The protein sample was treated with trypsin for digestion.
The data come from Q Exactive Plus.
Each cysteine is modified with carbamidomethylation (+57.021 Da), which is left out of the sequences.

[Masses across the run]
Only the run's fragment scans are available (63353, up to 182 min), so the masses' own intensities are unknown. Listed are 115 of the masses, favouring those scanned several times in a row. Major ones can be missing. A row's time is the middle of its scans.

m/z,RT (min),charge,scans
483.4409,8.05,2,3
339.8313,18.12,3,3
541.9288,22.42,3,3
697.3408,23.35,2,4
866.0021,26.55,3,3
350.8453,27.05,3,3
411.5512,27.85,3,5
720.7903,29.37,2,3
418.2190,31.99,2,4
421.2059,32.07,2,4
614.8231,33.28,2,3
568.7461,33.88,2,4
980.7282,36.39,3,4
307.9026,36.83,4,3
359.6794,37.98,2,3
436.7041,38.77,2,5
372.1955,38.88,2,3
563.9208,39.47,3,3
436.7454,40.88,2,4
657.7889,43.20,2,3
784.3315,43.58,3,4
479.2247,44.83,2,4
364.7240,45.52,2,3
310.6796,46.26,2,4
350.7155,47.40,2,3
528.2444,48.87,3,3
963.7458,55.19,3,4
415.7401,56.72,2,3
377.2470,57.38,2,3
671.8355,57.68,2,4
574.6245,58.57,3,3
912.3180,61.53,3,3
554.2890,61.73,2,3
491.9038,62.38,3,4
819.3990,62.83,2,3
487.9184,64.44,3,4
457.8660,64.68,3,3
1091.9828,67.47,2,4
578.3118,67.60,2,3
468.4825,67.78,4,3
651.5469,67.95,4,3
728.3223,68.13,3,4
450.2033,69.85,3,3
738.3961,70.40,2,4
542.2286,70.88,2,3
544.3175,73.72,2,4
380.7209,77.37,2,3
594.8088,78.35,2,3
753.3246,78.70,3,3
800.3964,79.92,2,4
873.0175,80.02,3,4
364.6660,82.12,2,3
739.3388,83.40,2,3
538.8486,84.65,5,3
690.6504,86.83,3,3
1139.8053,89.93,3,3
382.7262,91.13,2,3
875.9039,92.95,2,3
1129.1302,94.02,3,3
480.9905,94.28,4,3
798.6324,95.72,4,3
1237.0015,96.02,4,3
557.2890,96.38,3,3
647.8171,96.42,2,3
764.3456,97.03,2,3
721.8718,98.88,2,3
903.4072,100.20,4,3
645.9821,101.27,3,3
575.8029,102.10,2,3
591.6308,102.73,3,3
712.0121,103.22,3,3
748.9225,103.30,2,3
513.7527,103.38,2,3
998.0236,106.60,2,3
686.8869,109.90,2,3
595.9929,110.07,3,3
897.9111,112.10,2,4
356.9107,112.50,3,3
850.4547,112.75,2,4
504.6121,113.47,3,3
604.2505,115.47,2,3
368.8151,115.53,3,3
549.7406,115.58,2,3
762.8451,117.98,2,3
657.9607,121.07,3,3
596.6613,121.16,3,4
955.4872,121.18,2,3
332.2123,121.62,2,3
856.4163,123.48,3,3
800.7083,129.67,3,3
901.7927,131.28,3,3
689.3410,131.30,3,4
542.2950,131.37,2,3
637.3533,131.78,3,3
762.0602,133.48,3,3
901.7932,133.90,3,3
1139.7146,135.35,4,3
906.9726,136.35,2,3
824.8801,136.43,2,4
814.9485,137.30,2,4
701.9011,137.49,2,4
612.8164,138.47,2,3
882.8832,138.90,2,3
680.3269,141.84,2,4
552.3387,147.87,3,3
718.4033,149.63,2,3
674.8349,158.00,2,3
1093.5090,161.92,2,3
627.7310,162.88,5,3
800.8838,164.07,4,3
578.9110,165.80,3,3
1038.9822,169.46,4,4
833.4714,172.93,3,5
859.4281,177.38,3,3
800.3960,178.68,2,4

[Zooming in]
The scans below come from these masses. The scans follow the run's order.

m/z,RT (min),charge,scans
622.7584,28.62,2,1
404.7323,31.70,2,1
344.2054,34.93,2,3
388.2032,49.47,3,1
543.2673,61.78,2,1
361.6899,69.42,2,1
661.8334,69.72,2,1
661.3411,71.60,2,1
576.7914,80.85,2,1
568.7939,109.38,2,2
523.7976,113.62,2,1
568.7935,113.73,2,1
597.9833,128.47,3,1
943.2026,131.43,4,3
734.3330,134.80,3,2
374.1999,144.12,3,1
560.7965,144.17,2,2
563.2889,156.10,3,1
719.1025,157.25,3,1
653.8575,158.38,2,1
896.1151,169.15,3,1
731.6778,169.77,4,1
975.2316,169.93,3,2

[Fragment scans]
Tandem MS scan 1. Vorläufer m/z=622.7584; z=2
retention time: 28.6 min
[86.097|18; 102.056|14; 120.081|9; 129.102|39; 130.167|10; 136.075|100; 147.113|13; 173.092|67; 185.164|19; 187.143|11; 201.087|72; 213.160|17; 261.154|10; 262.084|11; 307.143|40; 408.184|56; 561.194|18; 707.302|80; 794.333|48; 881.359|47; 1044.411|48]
Interpretation: AEYSSPCSTDK [firm, 99%]
Fragment matches: Imm-Y 136.075; y6 707.302; b2 201.087; a2 173.092; y7 794.333; y8 881.359; y1-H2O 129.102; int PCSTD 561.194; Imm-E 102.056; y1 147.113

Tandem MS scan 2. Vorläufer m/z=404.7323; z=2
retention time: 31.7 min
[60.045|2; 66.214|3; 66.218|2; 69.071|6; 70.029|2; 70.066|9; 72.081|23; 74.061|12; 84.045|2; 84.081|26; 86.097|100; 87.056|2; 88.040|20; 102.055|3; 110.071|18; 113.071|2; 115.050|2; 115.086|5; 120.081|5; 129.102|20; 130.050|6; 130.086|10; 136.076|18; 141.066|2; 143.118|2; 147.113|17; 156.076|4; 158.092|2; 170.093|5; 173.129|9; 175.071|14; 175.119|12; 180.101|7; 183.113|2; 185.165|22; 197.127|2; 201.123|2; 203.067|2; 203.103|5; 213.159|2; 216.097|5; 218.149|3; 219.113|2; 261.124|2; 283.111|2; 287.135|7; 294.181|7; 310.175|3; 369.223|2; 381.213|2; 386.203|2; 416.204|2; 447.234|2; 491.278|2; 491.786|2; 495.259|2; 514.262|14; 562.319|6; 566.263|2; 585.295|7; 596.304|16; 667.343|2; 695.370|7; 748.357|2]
Interpretation: IVTNAYK [good, 90%]; ISANLYK [speculative, 5%]
Different peptides fit this precursor.
Fragment matches (first sequence): Imm-L/I 86.097; Imm-K-NH3 84.081; Imm-V 72.081; a2 185.165; y1-H2O 129.102; Imm-Y 136.076; y1 147.113; y5 596.304; Imm-T 74.061; y1-NH3 130.086; int VT-CO 173.129; int TNA 287.135; y6 695.370; int TN 216.097; y2 310.175; y3 381.213; Imm-N 87.056; b2 213.159; y4 495.259; int VTNA 386.203; int VT 201.123; int VT-H2O 183.113

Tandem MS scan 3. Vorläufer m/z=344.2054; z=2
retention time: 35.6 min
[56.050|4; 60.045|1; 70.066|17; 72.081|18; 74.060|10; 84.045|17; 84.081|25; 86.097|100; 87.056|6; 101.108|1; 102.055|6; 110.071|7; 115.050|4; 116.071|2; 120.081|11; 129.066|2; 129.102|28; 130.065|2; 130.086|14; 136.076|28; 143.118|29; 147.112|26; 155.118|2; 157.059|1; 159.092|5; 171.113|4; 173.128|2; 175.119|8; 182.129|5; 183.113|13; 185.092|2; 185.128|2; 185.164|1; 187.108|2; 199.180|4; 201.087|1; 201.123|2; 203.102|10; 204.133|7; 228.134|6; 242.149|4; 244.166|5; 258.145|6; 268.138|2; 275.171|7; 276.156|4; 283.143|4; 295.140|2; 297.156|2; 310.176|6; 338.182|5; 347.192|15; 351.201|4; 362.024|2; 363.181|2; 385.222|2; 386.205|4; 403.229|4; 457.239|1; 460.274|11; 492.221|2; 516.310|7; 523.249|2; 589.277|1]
Interpretation: GGLIAEK [fair, 70%]
Fragment matches: Imm-L/I 86.097; y1-H2O 129.102; y1 147.112; Imm-K-NH3 84.081; Imm-E-H2O 84.045; y3 347.192; y1-NH3 130.086; y4 460.274; b3 228.134; y2-H2O 258.145; a2 87.056; Imm-E 102.055; b2 115.050; y2 276.156; Imm-K 101.108

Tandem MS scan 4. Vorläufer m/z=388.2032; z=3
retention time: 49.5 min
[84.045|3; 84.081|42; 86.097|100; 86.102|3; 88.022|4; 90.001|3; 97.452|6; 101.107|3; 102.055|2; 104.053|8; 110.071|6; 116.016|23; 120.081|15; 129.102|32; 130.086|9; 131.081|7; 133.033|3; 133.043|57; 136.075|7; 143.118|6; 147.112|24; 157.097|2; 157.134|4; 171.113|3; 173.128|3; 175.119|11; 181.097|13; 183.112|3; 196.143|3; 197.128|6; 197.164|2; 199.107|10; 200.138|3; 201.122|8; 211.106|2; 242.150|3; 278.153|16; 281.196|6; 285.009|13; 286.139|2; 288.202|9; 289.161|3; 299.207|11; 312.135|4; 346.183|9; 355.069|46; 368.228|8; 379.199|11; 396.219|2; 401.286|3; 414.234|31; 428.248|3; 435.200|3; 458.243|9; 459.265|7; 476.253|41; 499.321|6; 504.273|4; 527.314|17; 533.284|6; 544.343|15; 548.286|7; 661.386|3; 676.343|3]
Interpretation: KAVDICPTMK [firm, 99%]
Fragment matches: Imm-L/I 86.097; Imm-C(cam) 133.043; Imm-K-NH3 84.081; y4 476.253; y1-H2O 129.102; b4 414.234; y1 147.112; b5 527.314; y2 278.153; y3-H2O++ 181.097; y3 379.199; b3 299.207; b4-NH3++ 199.107; y1-NH3 130.086; y4-H2O 458.243; Imm-M 104.053; int AV-CO 143.118; b3-H2O 281.196; a5 499.321; b2 200.138; int AV 171.113; a1 101.107; b2-NH3 183.112; b4-H2O 396.219; int AVD 286.139

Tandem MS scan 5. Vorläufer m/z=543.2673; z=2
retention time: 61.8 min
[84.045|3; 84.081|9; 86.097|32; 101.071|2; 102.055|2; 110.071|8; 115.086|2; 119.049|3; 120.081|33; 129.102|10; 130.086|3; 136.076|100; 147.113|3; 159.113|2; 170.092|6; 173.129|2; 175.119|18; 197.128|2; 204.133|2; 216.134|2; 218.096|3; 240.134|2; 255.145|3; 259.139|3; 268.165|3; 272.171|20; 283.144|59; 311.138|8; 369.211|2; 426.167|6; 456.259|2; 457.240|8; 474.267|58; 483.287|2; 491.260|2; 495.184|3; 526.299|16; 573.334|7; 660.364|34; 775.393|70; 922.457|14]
Interpretation: YFDSVPTTR [firm, 99%]
Fragment matches: Imm-Y 136.076; y7 775.393; a2 283.144; y4 474.267; y6 660.364; Imm-F 120.081; y1 175.119; y8 922.457; y4-NH3 457.240; b2 311.138; y5 573.334; b3 426.167; b4-H2O 495.184; y2-NH3 259.139; y4-H2O 456.259; int VP 197.128

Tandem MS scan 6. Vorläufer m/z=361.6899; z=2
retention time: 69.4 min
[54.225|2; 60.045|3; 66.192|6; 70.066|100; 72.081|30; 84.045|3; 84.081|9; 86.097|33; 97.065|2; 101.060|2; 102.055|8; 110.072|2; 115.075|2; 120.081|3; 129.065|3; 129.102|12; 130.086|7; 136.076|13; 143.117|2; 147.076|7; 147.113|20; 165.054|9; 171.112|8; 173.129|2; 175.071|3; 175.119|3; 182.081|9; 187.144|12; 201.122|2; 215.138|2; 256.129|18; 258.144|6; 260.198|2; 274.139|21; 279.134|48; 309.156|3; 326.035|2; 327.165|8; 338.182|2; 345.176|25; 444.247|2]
Interpretation: SSVAVPY [good, 95%]
Fragment matches: Imm-P 70.066; y2 279.134; Imm-V 72.081; b4 345.176; b3 274.139; b3-H2O 256.129; Imm-Y 136.076; y1 182.081; int VA 171.112; b4-H2O 327.165; a2 147.076; int SVA 258.144; a1 60.045; b2 175.071; b5 444.247; int VA-CO 143.117

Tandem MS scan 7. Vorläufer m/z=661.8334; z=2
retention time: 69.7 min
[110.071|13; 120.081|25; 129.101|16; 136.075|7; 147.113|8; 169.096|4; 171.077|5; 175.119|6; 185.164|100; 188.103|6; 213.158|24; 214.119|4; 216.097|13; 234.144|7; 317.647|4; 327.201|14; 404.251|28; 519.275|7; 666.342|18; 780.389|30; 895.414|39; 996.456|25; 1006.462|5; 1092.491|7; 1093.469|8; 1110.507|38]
Interpretation: IVNTN(+0.98)NFDGLSK [good, 90%]; IVNTNN(+0.98)FDGLSK [speculative, 5%]
Too few site-determining ions to place the modification firmly.
Fragment matches (first sequence): a2 185.164; y8 895.414; y10 1110.507; y7 780.389; y4 404.251; y9 996.456; Imm-F 120.081; b2 213.158; y6 666.342; y1-H2O 129.101; b3 327.201; int NT 216.097; y1 147.113; y10-NH3 1093.469; y5 519.275; y2 234.144; y10-H2O 1092.491; int NT-CO 188.103; int VN 214.119

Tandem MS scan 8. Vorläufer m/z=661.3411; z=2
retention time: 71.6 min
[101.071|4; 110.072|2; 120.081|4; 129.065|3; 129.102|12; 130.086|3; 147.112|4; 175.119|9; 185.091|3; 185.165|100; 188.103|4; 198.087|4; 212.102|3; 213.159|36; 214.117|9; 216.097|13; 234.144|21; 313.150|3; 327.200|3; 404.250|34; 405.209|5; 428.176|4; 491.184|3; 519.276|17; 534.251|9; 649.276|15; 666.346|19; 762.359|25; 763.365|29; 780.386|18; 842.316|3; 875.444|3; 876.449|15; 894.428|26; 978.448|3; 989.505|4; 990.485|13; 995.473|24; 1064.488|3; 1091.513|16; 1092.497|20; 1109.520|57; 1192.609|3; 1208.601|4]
Against scan 7, the neutral mass is about 0.98 Da lighter. Recurring here: that scan's b2, b3, y1, y2, y4, y5, y6 and y7. Shifted by that mass: that scan's y8 to 894.428, y9 to 995.473, y10 to 1109.520.
Interpretation: IVNTNNFDGLSK [firm, 99%]
Fragment matches: a2 185.165; y10 1109.520; b2 213.159; y4 404.250; y7-NH3 763.365; y8 894.428; y9 995.473; y2 234.144; y10-NH3 1092.497; y6 666.346; y7 780.386; y5 519.276; y10-H2O 1091.513; int NT 216.097; y1-H2O 129.102; int VN 214.117; Imm-F 120.081; y1 147.112; int NT-CO 188.103; int NT-H2O 198.087; b3 327.200; y9-NH3 978.448; y1-NH3 130.086; int NNFD 491.184
Another precursor seems to contribute: GATTNLLDETER [z=2] - b2 129.065; y1 175.119; y3 405.209; y4 534.251; y5 649.276; y6 762.359; y7 875.444

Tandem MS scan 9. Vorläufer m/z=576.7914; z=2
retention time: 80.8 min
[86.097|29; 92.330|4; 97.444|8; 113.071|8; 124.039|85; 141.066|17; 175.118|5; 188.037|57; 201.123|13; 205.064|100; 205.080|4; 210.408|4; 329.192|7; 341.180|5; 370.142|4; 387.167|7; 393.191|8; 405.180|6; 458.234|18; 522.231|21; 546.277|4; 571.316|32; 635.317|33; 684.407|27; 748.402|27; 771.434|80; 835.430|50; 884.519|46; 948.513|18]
Interpretation: GM(+15.99)ISLLEAM(+15.99)R [firm, 99%]
Fragment matches: b2 205.064; y7-CH4SO 771.434; y7 835.430; y8-CH4SO 884.519; y5 635.317; y5-CH4SO 571.316; Imm-L/I 86.097; y6 748.402; y6-CH4SO 684.407; y4 522.231; y8 948.513; y4-CH4SO 458.234; b2-CH4SO 141.066; int IS 201.123; y3 393.191; b4-H2O 387.167; y3-CH4SO 329.192; b4 405.180; y1 175.118; b4-CH4SO 341.180

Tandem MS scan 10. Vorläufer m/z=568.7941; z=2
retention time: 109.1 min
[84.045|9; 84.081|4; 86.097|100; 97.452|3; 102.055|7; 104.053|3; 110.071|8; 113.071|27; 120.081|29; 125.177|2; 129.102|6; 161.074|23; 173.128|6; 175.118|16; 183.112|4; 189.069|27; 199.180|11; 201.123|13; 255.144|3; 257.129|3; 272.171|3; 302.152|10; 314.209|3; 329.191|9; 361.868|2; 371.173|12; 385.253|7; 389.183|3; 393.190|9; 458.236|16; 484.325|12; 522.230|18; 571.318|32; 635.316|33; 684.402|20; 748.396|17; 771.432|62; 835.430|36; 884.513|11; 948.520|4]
Relative to scan 9, this peptide measures about 15.99 Da lighter. The peaks in common include scan 9's y1, y3, y4, y5, y6, y7 and y8. Shifted by that mass: scan 9's b2 to 189.069, b4 to 389.183.
Interpretation: GMISLLEAM(+15.99)R [firm, 99%]
Fragment matches: Imm-L/I 86.097; y7-CH4SO 771.432; y7 835.430; y5 635.316; y5-CH4SO 571.318; b2 189.069; a2 161.074; y6-CH4SO 684.402; y4 522.230; y6 748.396; y1 175.118; y4-CH4SO 458.236; int IS 201.123; b4-H2O 371.173; y8-CH4SO 884.513; b3 302.152; y3-CH4SO 329.191; y3 393.190; Imm-E-H2O 84.045; Imm-E 102.055; int IS-CO 173.128; y8 948.520; int IS-H2O 183.112; Imm-M 104.053; b4 389.183; int ISL 314.209

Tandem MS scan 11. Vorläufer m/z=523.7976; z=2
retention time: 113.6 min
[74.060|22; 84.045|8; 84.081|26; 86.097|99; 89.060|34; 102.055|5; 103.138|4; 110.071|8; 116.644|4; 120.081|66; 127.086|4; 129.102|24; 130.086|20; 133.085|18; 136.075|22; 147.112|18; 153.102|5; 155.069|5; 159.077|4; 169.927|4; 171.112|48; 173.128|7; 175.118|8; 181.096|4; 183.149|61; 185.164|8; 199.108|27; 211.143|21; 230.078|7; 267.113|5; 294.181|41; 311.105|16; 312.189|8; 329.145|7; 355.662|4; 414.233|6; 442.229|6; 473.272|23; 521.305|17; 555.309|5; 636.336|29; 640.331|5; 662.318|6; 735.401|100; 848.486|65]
Interpretation: TPIVDNLFK [firm, 99%]
Fragment matches: y6 735.401; Imm-L/I 86.097; Imm-F 120.081; y7 848.486; int PI-CO 183.149; a2 171.112; y2 294.181; y5 636.336; b2 199.108; Imm-K-NH3 84.081; y1-H2O 129.102; y8++ 473.272; a1 74.060; int PI 211.143; y1-NH3 130.086; y1 147.112; y4 521.305; b3 312.189; int VDN 329.145; int DN 230.078; int IVDN 442.229; b6 640.331; b2-H2O 181.096

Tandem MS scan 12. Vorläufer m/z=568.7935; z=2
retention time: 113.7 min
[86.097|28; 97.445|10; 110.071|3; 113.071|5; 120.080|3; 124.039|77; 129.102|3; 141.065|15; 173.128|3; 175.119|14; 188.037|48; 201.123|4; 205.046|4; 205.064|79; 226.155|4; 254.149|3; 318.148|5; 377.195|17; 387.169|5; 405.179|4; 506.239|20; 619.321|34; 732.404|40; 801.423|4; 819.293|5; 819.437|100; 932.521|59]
Relative to scan 9, this peptide measures about 16.00 Da lighter. The peaks in common include scan 9's b2, b4 and y1. Moved by the same mass: scan 9's y3 to 377.195, y4 to 506.239, y5 to 619.321, y6 to 732.404, y7 to 819.437.
Interpretation: GM(+15.99)ISLLEAMR [firm, 99%]
Fragment matches: y7 819.437; b2 205.064; y8 932.521; y6 732.404; y5 619.321; Imm-L/I 86.097; y4 506.239; y3 377.195; b2-CH4SO 141.065; y1 175.119; b4-H2O 387.169; b3 318.148; b4 405.179; int IS 201.123; y7-H2O 801.423; int IS-CO 173.128; b3-CH4SO 254.149

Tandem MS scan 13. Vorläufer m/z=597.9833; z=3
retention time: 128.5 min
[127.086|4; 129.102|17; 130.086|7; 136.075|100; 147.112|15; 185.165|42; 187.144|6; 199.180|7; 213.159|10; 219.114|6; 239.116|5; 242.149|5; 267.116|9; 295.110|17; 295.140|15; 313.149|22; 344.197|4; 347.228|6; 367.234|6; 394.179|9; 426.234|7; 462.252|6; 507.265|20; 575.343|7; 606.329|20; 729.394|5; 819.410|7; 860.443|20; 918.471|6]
Interpretation: no confident match

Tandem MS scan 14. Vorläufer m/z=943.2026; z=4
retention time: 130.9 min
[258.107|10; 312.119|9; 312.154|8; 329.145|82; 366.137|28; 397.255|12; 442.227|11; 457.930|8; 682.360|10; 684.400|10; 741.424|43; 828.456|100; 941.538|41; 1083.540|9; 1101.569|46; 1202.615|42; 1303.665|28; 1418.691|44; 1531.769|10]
Interpretation: AQELSYTSATTTDQHGLAEFSIDTTCISGSSLHIK [good, 90%]
Fragment matches: y8 828.456; b3 329.145; y10 1101.569; y13 1418.691; y7 741.424; y11 1202.615; y9 941.538; y12 1303.665; y3 397.255; b4 442.227; y6 684.400; int QE 258.107; y14 1531.769; b3-NH3 312.119

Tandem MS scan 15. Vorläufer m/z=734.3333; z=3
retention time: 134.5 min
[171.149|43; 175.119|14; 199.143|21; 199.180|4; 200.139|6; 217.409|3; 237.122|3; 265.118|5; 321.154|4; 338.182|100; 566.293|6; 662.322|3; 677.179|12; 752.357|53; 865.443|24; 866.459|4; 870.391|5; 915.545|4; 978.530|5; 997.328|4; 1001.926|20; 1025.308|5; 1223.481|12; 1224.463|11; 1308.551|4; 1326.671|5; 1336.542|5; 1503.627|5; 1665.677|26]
Interpretation: VVYTCDDGYQLLGEIDYR with a sodium ion in place of a proton (+21.982 Da); the site is not settled [tentative, 40%]
Fragment matches: y2 338.182; y6 752.357; a2 171.149; y7 865.443; b2 199.143; y16++ 1001.926; y1 175.119; y4 566.293; y8 978.530; b11 1336.542; y11 1326.671; int YT 265.118; y2-NH3 321.154; a11 1308.551; int YT-CO 237.122

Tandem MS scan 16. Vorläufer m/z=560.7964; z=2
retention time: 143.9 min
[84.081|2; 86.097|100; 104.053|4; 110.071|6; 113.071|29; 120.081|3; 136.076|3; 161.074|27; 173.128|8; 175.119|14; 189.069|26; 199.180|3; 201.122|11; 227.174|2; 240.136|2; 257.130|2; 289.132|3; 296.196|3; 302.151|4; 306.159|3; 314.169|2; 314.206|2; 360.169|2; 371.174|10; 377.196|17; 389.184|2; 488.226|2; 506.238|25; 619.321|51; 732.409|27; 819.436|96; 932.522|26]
Compared with scan 12, this peptide measures about 15.99 Da lighter. Recurring here: that scan's y1, y3, y4, y5, y6, y7 and y8. Shifted by that mass: scan 12's b2 to 189.069, b3 to 302.151, b4 to 389.184.
Interpretation: GMISLLEAMR [firm, 99%]
Fragment matches: Imm-L/I 86.097; y7 819.436; y5 619.321; y6 732.409; a2 161.074; b2 189.069; y8 932.522; y4 506.238; y3 377.196; y1 175.119; int IS 201.122; b4-H2O 371.174; int IS-CO 173.128; Imm-M 104.053; b3 302.151; int LL-CO 199.180; y2 306.159; y2-NH3 289.132; int ISL-H2O 296.196; int LEA 314.169; y4-H2O 488.226; y3-NH3 360.169; int ISL 314.206; b4 389.184; int LL 227.174

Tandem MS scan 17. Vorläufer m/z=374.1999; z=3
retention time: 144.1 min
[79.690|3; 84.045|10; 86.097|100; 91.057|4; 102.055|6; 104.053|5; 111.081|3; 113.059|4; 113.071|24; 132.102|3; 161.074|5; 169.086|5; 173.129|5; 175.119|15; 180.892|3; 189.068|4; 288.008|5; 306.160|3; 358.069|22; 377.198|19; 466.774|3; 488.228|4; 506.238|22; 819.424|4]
The same neutral mass as scan 16, at another charge and at about the same time. Shared peaks include that scan's b2, y1, y2, y3, y4 and y7.
Interpretation: GMISLLEAMR [firm, 99%]
Fragment matches: Imm-L/I 86.097; y4 506.238; y3 377.198; y1 175.119; Imm-E-H2O 84.045; Imm-E 102.055; Imm-M 104.053; a2 161.074; y4-H2O 488.228; b2 189.068; y7 819.424; y8++ 466.774; y2 306.160

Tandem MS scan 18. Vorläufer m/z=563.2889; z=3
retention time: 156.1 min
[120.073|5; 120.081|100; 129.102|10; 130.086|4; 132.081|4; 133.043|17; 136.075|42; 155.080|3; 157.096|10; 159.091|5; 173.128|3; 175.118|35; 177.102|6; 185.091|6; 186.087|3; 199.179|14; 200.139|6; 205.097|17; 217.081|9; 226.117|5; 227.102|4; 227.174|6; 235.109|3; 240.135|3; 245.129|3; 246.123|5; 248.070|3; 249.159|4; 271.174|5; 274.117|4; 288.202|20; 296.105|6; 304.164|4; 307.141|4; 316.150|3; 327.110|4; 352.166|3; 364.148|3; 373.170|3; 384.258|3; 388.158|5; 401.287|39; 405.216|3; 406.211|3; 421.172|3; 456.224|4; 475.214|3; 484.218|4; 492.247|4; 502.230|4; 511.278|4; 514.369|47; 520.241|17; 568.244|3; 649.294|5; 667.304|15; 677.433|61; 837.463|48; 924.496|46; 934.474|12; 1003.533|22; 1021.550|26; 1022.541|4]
Interpretation: FGVTDFPSCYLLLR [firm, 99%]
Fragment matches: Imm-F 120.081; y5 677.433; y6 837.463; y4 514.369; y7 924.496; Imm-Y 136.075; y3 401.287; y1 175.118; y8 1021.550; y8-H2O 1003.533; y2 288.202; Imm-C(cam) 133.043; b2 205.097; b5 520.241; b6 667.304; int LL-CO 199.179; int GV-CO 129.102; int GV 157.096; int TD 217.081; int PS 185.091; a2 177.102; int LL 227.174; b6-H2O 649.294; y2-NH3 271.174; b5-H2O 502.230; b3 304.164; y8++ 511.278; a5 492.247; int SC 248.070; int TDF 364.148; b4 405.216; y3-NH3 384.258; int VTD 316.150; int GVTD 373.170; int FP 245.129

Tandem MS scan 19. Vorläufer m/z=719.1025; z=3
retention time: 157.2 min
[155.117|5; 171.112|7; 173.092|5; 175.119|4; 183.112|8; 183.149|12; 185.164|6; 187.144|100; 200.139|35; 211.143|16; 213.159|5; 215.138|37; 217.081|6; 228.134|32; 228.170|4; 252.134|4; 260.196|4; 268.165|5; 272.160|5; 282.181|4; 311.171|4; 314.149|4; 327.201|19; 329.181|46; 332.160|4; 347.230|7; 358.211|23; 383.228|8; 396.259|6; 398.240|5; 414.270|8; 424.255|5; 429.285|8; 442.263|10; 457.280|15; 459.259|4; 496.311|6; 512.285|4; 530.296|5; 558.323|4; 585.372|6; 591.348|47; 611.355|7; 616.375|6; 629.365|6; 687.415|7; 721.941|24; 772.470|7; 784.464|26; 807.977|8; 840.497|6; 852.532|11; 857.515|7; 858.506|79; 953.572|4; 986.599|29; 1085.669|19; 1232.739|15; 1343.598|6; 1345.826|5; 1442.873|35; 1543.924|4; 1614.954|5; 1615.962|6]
Interpretation: TLNLVATPLFVKPGIPFSIK [firm, 99%]
Fragment matches: a2 187.144; y8 858.506; y5 591.348; b3 329.181; b2 215.138; int LN-CO 200.139; y13 1442.873; int LN 228.134; y9 986.599; y13++ 721.941; int PLF 358.211; int NLV 327.201; y10 1085.669; int PL 211.143; y11 1232.739; int PLFV 457.280; int PL-CO 183.149; b4 442.263; int ATPL 383.228; y15++ 807.977; a4 414.270; int VA 171.112; y3 347.230; y14++ 772.470; y16++ 857.515; y15 iso1 1615.962; int KPGI 396.259; int LV-CO 185.164; y8-H2O 840.497; int PLFVK 585.372; int LV 213.159; int VAT 272.160; b4-H2O 424.255; int PGI 268.165; y15 1614.954; int NLVA 398.240; int AT 173.092; y12 1345.826; int VK 228.170; int PGIPF 512.285; int PFS 332.160; y2 260.196; int TPLF 459.259; y14 1543.924; int PFS-H2O 314.149; b3-H2O 311.171

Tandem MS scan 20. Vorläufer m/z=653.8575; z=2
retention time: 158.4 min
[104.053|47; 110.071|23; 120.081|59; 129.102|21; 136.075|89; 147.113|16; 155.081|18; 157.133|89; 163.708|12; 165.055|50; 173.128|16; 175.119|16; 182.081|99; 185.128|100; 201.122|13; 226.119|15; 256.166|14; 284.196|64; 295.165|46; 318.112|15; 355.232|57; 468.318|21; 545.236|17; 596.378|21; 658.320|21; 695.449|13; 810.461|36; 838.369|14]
Interpretation: ALVALGAVDMALY [firm, 99%]
Fragment matches: b2 185.128; y1 182.081; Imm-Y 136.075; a2 157.133; b3 284.196; b4 355.232; Imm-M 104.053; y2 295.165; b5 468.318; b7 596.378; int DMA 318.112; b8 695.449

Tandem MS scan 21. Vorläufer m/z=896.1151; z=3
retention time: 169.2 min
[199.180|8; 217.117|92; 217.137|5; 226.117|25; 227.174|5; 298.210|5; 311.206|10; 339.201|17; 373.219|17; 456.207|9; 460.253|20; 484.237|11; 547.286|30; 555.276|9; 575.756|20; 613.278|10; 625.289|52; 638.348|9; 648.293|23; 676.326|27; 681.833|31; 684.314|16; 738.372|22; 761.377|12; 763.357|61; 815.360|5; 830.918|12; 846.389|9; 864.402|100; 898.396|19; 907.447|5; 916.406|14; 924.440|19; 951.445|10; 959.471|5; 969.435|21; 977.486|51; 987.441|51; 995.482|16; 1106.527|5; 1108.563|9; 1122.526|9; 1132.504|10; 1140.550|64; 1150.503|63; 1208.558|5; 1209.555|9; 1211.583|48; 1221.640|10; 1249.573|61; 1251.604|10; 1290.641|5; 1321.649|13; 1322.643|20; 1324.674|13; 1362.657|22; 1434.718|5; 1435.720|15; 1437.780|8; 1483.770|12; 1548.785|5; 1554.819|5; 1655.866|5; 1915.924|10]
Interpretation: APSAEVEMTAYVLLAYLTSESSRPT [firm, 98%]
Fragment matches: y8 864.402; y2 217.117; y10 1140.550; b11 1150.503; y7 763.357; b12 1249.573; b10 987.441; y9 977.486; y11 1211.583; y5 547.286; y6 676.326; b13 1362.657; b10-H2O 969.435; y4 460.253; b9-H2O 898.396; y3 373.219; b7 684.314; b9 916.406; y12 1324.674; int PSAEV 484.237; b11-H2O 1132.504; int PSAEVE 613.278; y8-H2O 846.389; b5 456.207; b6 555.276; int LL-CO 199.180; int LL 227.174; y9-H2O 959.471; b8 815.360; int LLA 298.210

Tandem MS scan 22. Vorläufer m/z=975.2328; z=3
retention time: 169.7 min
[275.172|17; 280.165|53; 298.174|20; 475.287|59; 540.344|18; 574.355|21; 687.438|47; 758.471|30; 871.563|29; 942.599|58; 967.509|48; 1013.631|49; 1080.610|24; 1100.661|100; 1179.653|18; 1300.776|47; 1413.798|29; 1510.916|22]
Interpretation: LALKNPDTNIVFSPLSISAALALVSLGAK [fair, 75%]; LALKNPDTNIVFSPLSISAALAIVSLGAK [speculative, 20%]
Mass alone cannot separate the I and L versions.
Fragment matches (first sequence): y12 1100.661; y5 475.287; y10 942.599; int SPL-H2O 280.165; y11 1013.631; b9 967.509; y7 687.438; y14 1300.776; y8 758.471; y9 871.563; b13 1413.798; b10 1080.610; y16 1510.916; y6 574.355; int SPL 298.174; b5 540.344; b11 1179.653; y3 275.172

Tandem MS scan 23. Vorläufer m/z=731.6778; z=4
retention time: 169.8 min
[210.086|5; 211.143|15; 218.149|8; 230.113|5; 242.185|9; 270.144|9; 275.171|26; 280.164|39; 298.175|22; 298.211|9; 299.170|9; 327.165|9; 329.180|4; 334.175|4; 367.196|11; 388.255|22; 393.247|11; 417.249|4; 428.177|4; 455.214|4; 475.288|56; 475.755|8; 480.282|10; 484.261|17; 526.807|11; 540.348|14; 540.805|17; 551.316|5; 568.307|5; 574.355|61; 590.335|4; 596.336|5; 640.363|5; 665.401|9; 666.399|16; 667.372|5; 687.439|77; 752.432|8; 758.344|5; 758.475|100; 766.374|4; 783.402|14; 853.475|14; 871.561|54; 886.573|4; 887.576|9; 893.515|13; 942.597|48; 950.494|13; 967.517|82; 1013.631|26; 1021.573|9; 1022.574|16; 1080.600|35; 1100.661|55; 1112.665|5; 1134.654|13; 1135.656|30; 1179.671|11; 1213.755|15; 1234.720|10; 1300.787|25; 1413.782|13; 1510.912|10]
Interpretation: LALKNPDTNIVFSPLSISAALALVSLGAK [fair, 75%]; LALKNPDTNIVFSPLSISAALAIVSLGAK [speculative, 20%]
Mass alone cannot separate the I and L versions.
Fragment matches (first sequence): y8 758.475; b9 967.517; y7 687.439; y6 574.355; y5 475.288; y12 1100.661; y9 871.561; y10 942.597; int SPL-H2O 280.164; b10 1080.600; y3 275.171; y11 1013.631; y14 1300.787; int SPL 298.175; y4 388.255; b10++ 540.805; b9++ 484.261; y13 1213.755; int PL 211.143; b8 853.475; b5 540.348; b13 1413.782; b9-NH3 950.494; b11 1179.671; y16 1510.912; b3 298.211; int LK 242.185; b9-NH3++ 475.755; y2 218.149; b7 752.432; int SAA 230.113; b11++ 590.335; int TNI 329.180; int NPDT 428.177; int VFS 334.175

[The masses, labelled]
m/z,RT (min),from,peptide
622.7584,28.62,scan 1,AEYSSPCSTDK
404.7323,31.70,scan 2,IVTNAYK
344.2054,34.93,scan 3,GGLIAEK (uncertain)
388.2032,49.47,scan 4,KAVDICPTMK
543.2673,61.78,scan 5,YFDSVPTTR
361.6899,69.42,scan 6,SSVAVPY
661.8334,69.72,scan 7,IVNTN(+0.98)NFDGLSK (site uncertain)
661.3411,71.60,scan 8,IVNTNNFDGLSK
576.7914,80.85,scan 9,GM(+15.99)ISLLEAM(+15.99)R
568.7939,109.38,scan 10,GMISLLEAM(+15.99)R
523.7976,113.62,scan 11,TPIVDNLFK
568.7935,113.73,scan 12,GM(+15.99)ISLLEAMR
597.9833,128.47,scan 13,unknown
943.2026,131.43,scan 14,AQELSYTSATTTDQHGLAEFSIDTTCISGSSLHIK
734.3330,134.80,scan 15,VVYTCDDGYQLLGEIDYR with a sodium ion in place of a proton (+21.982 Da); the site is not settled (only a guess)
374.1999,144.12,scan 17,GMISLLEAMR
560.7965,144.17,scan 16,GMISLLEAMR
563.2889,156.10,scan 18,FGVTDFPSCYLLLR
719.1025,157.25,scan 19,TLNLVATPLFVKPGIPFSIK
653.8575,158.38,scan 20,ALVALGAVDMALY
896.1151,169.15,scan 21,APSAEVEMTAYVLLAYLTSESSRPT
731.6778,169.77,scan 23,LALKNPDTNIVFSPLSISAALALVSLGAK (I or L uncertain)
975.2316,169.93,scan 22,LALKNPDTNIVFSPLSISAALALVSLGAK (I or L uncertain)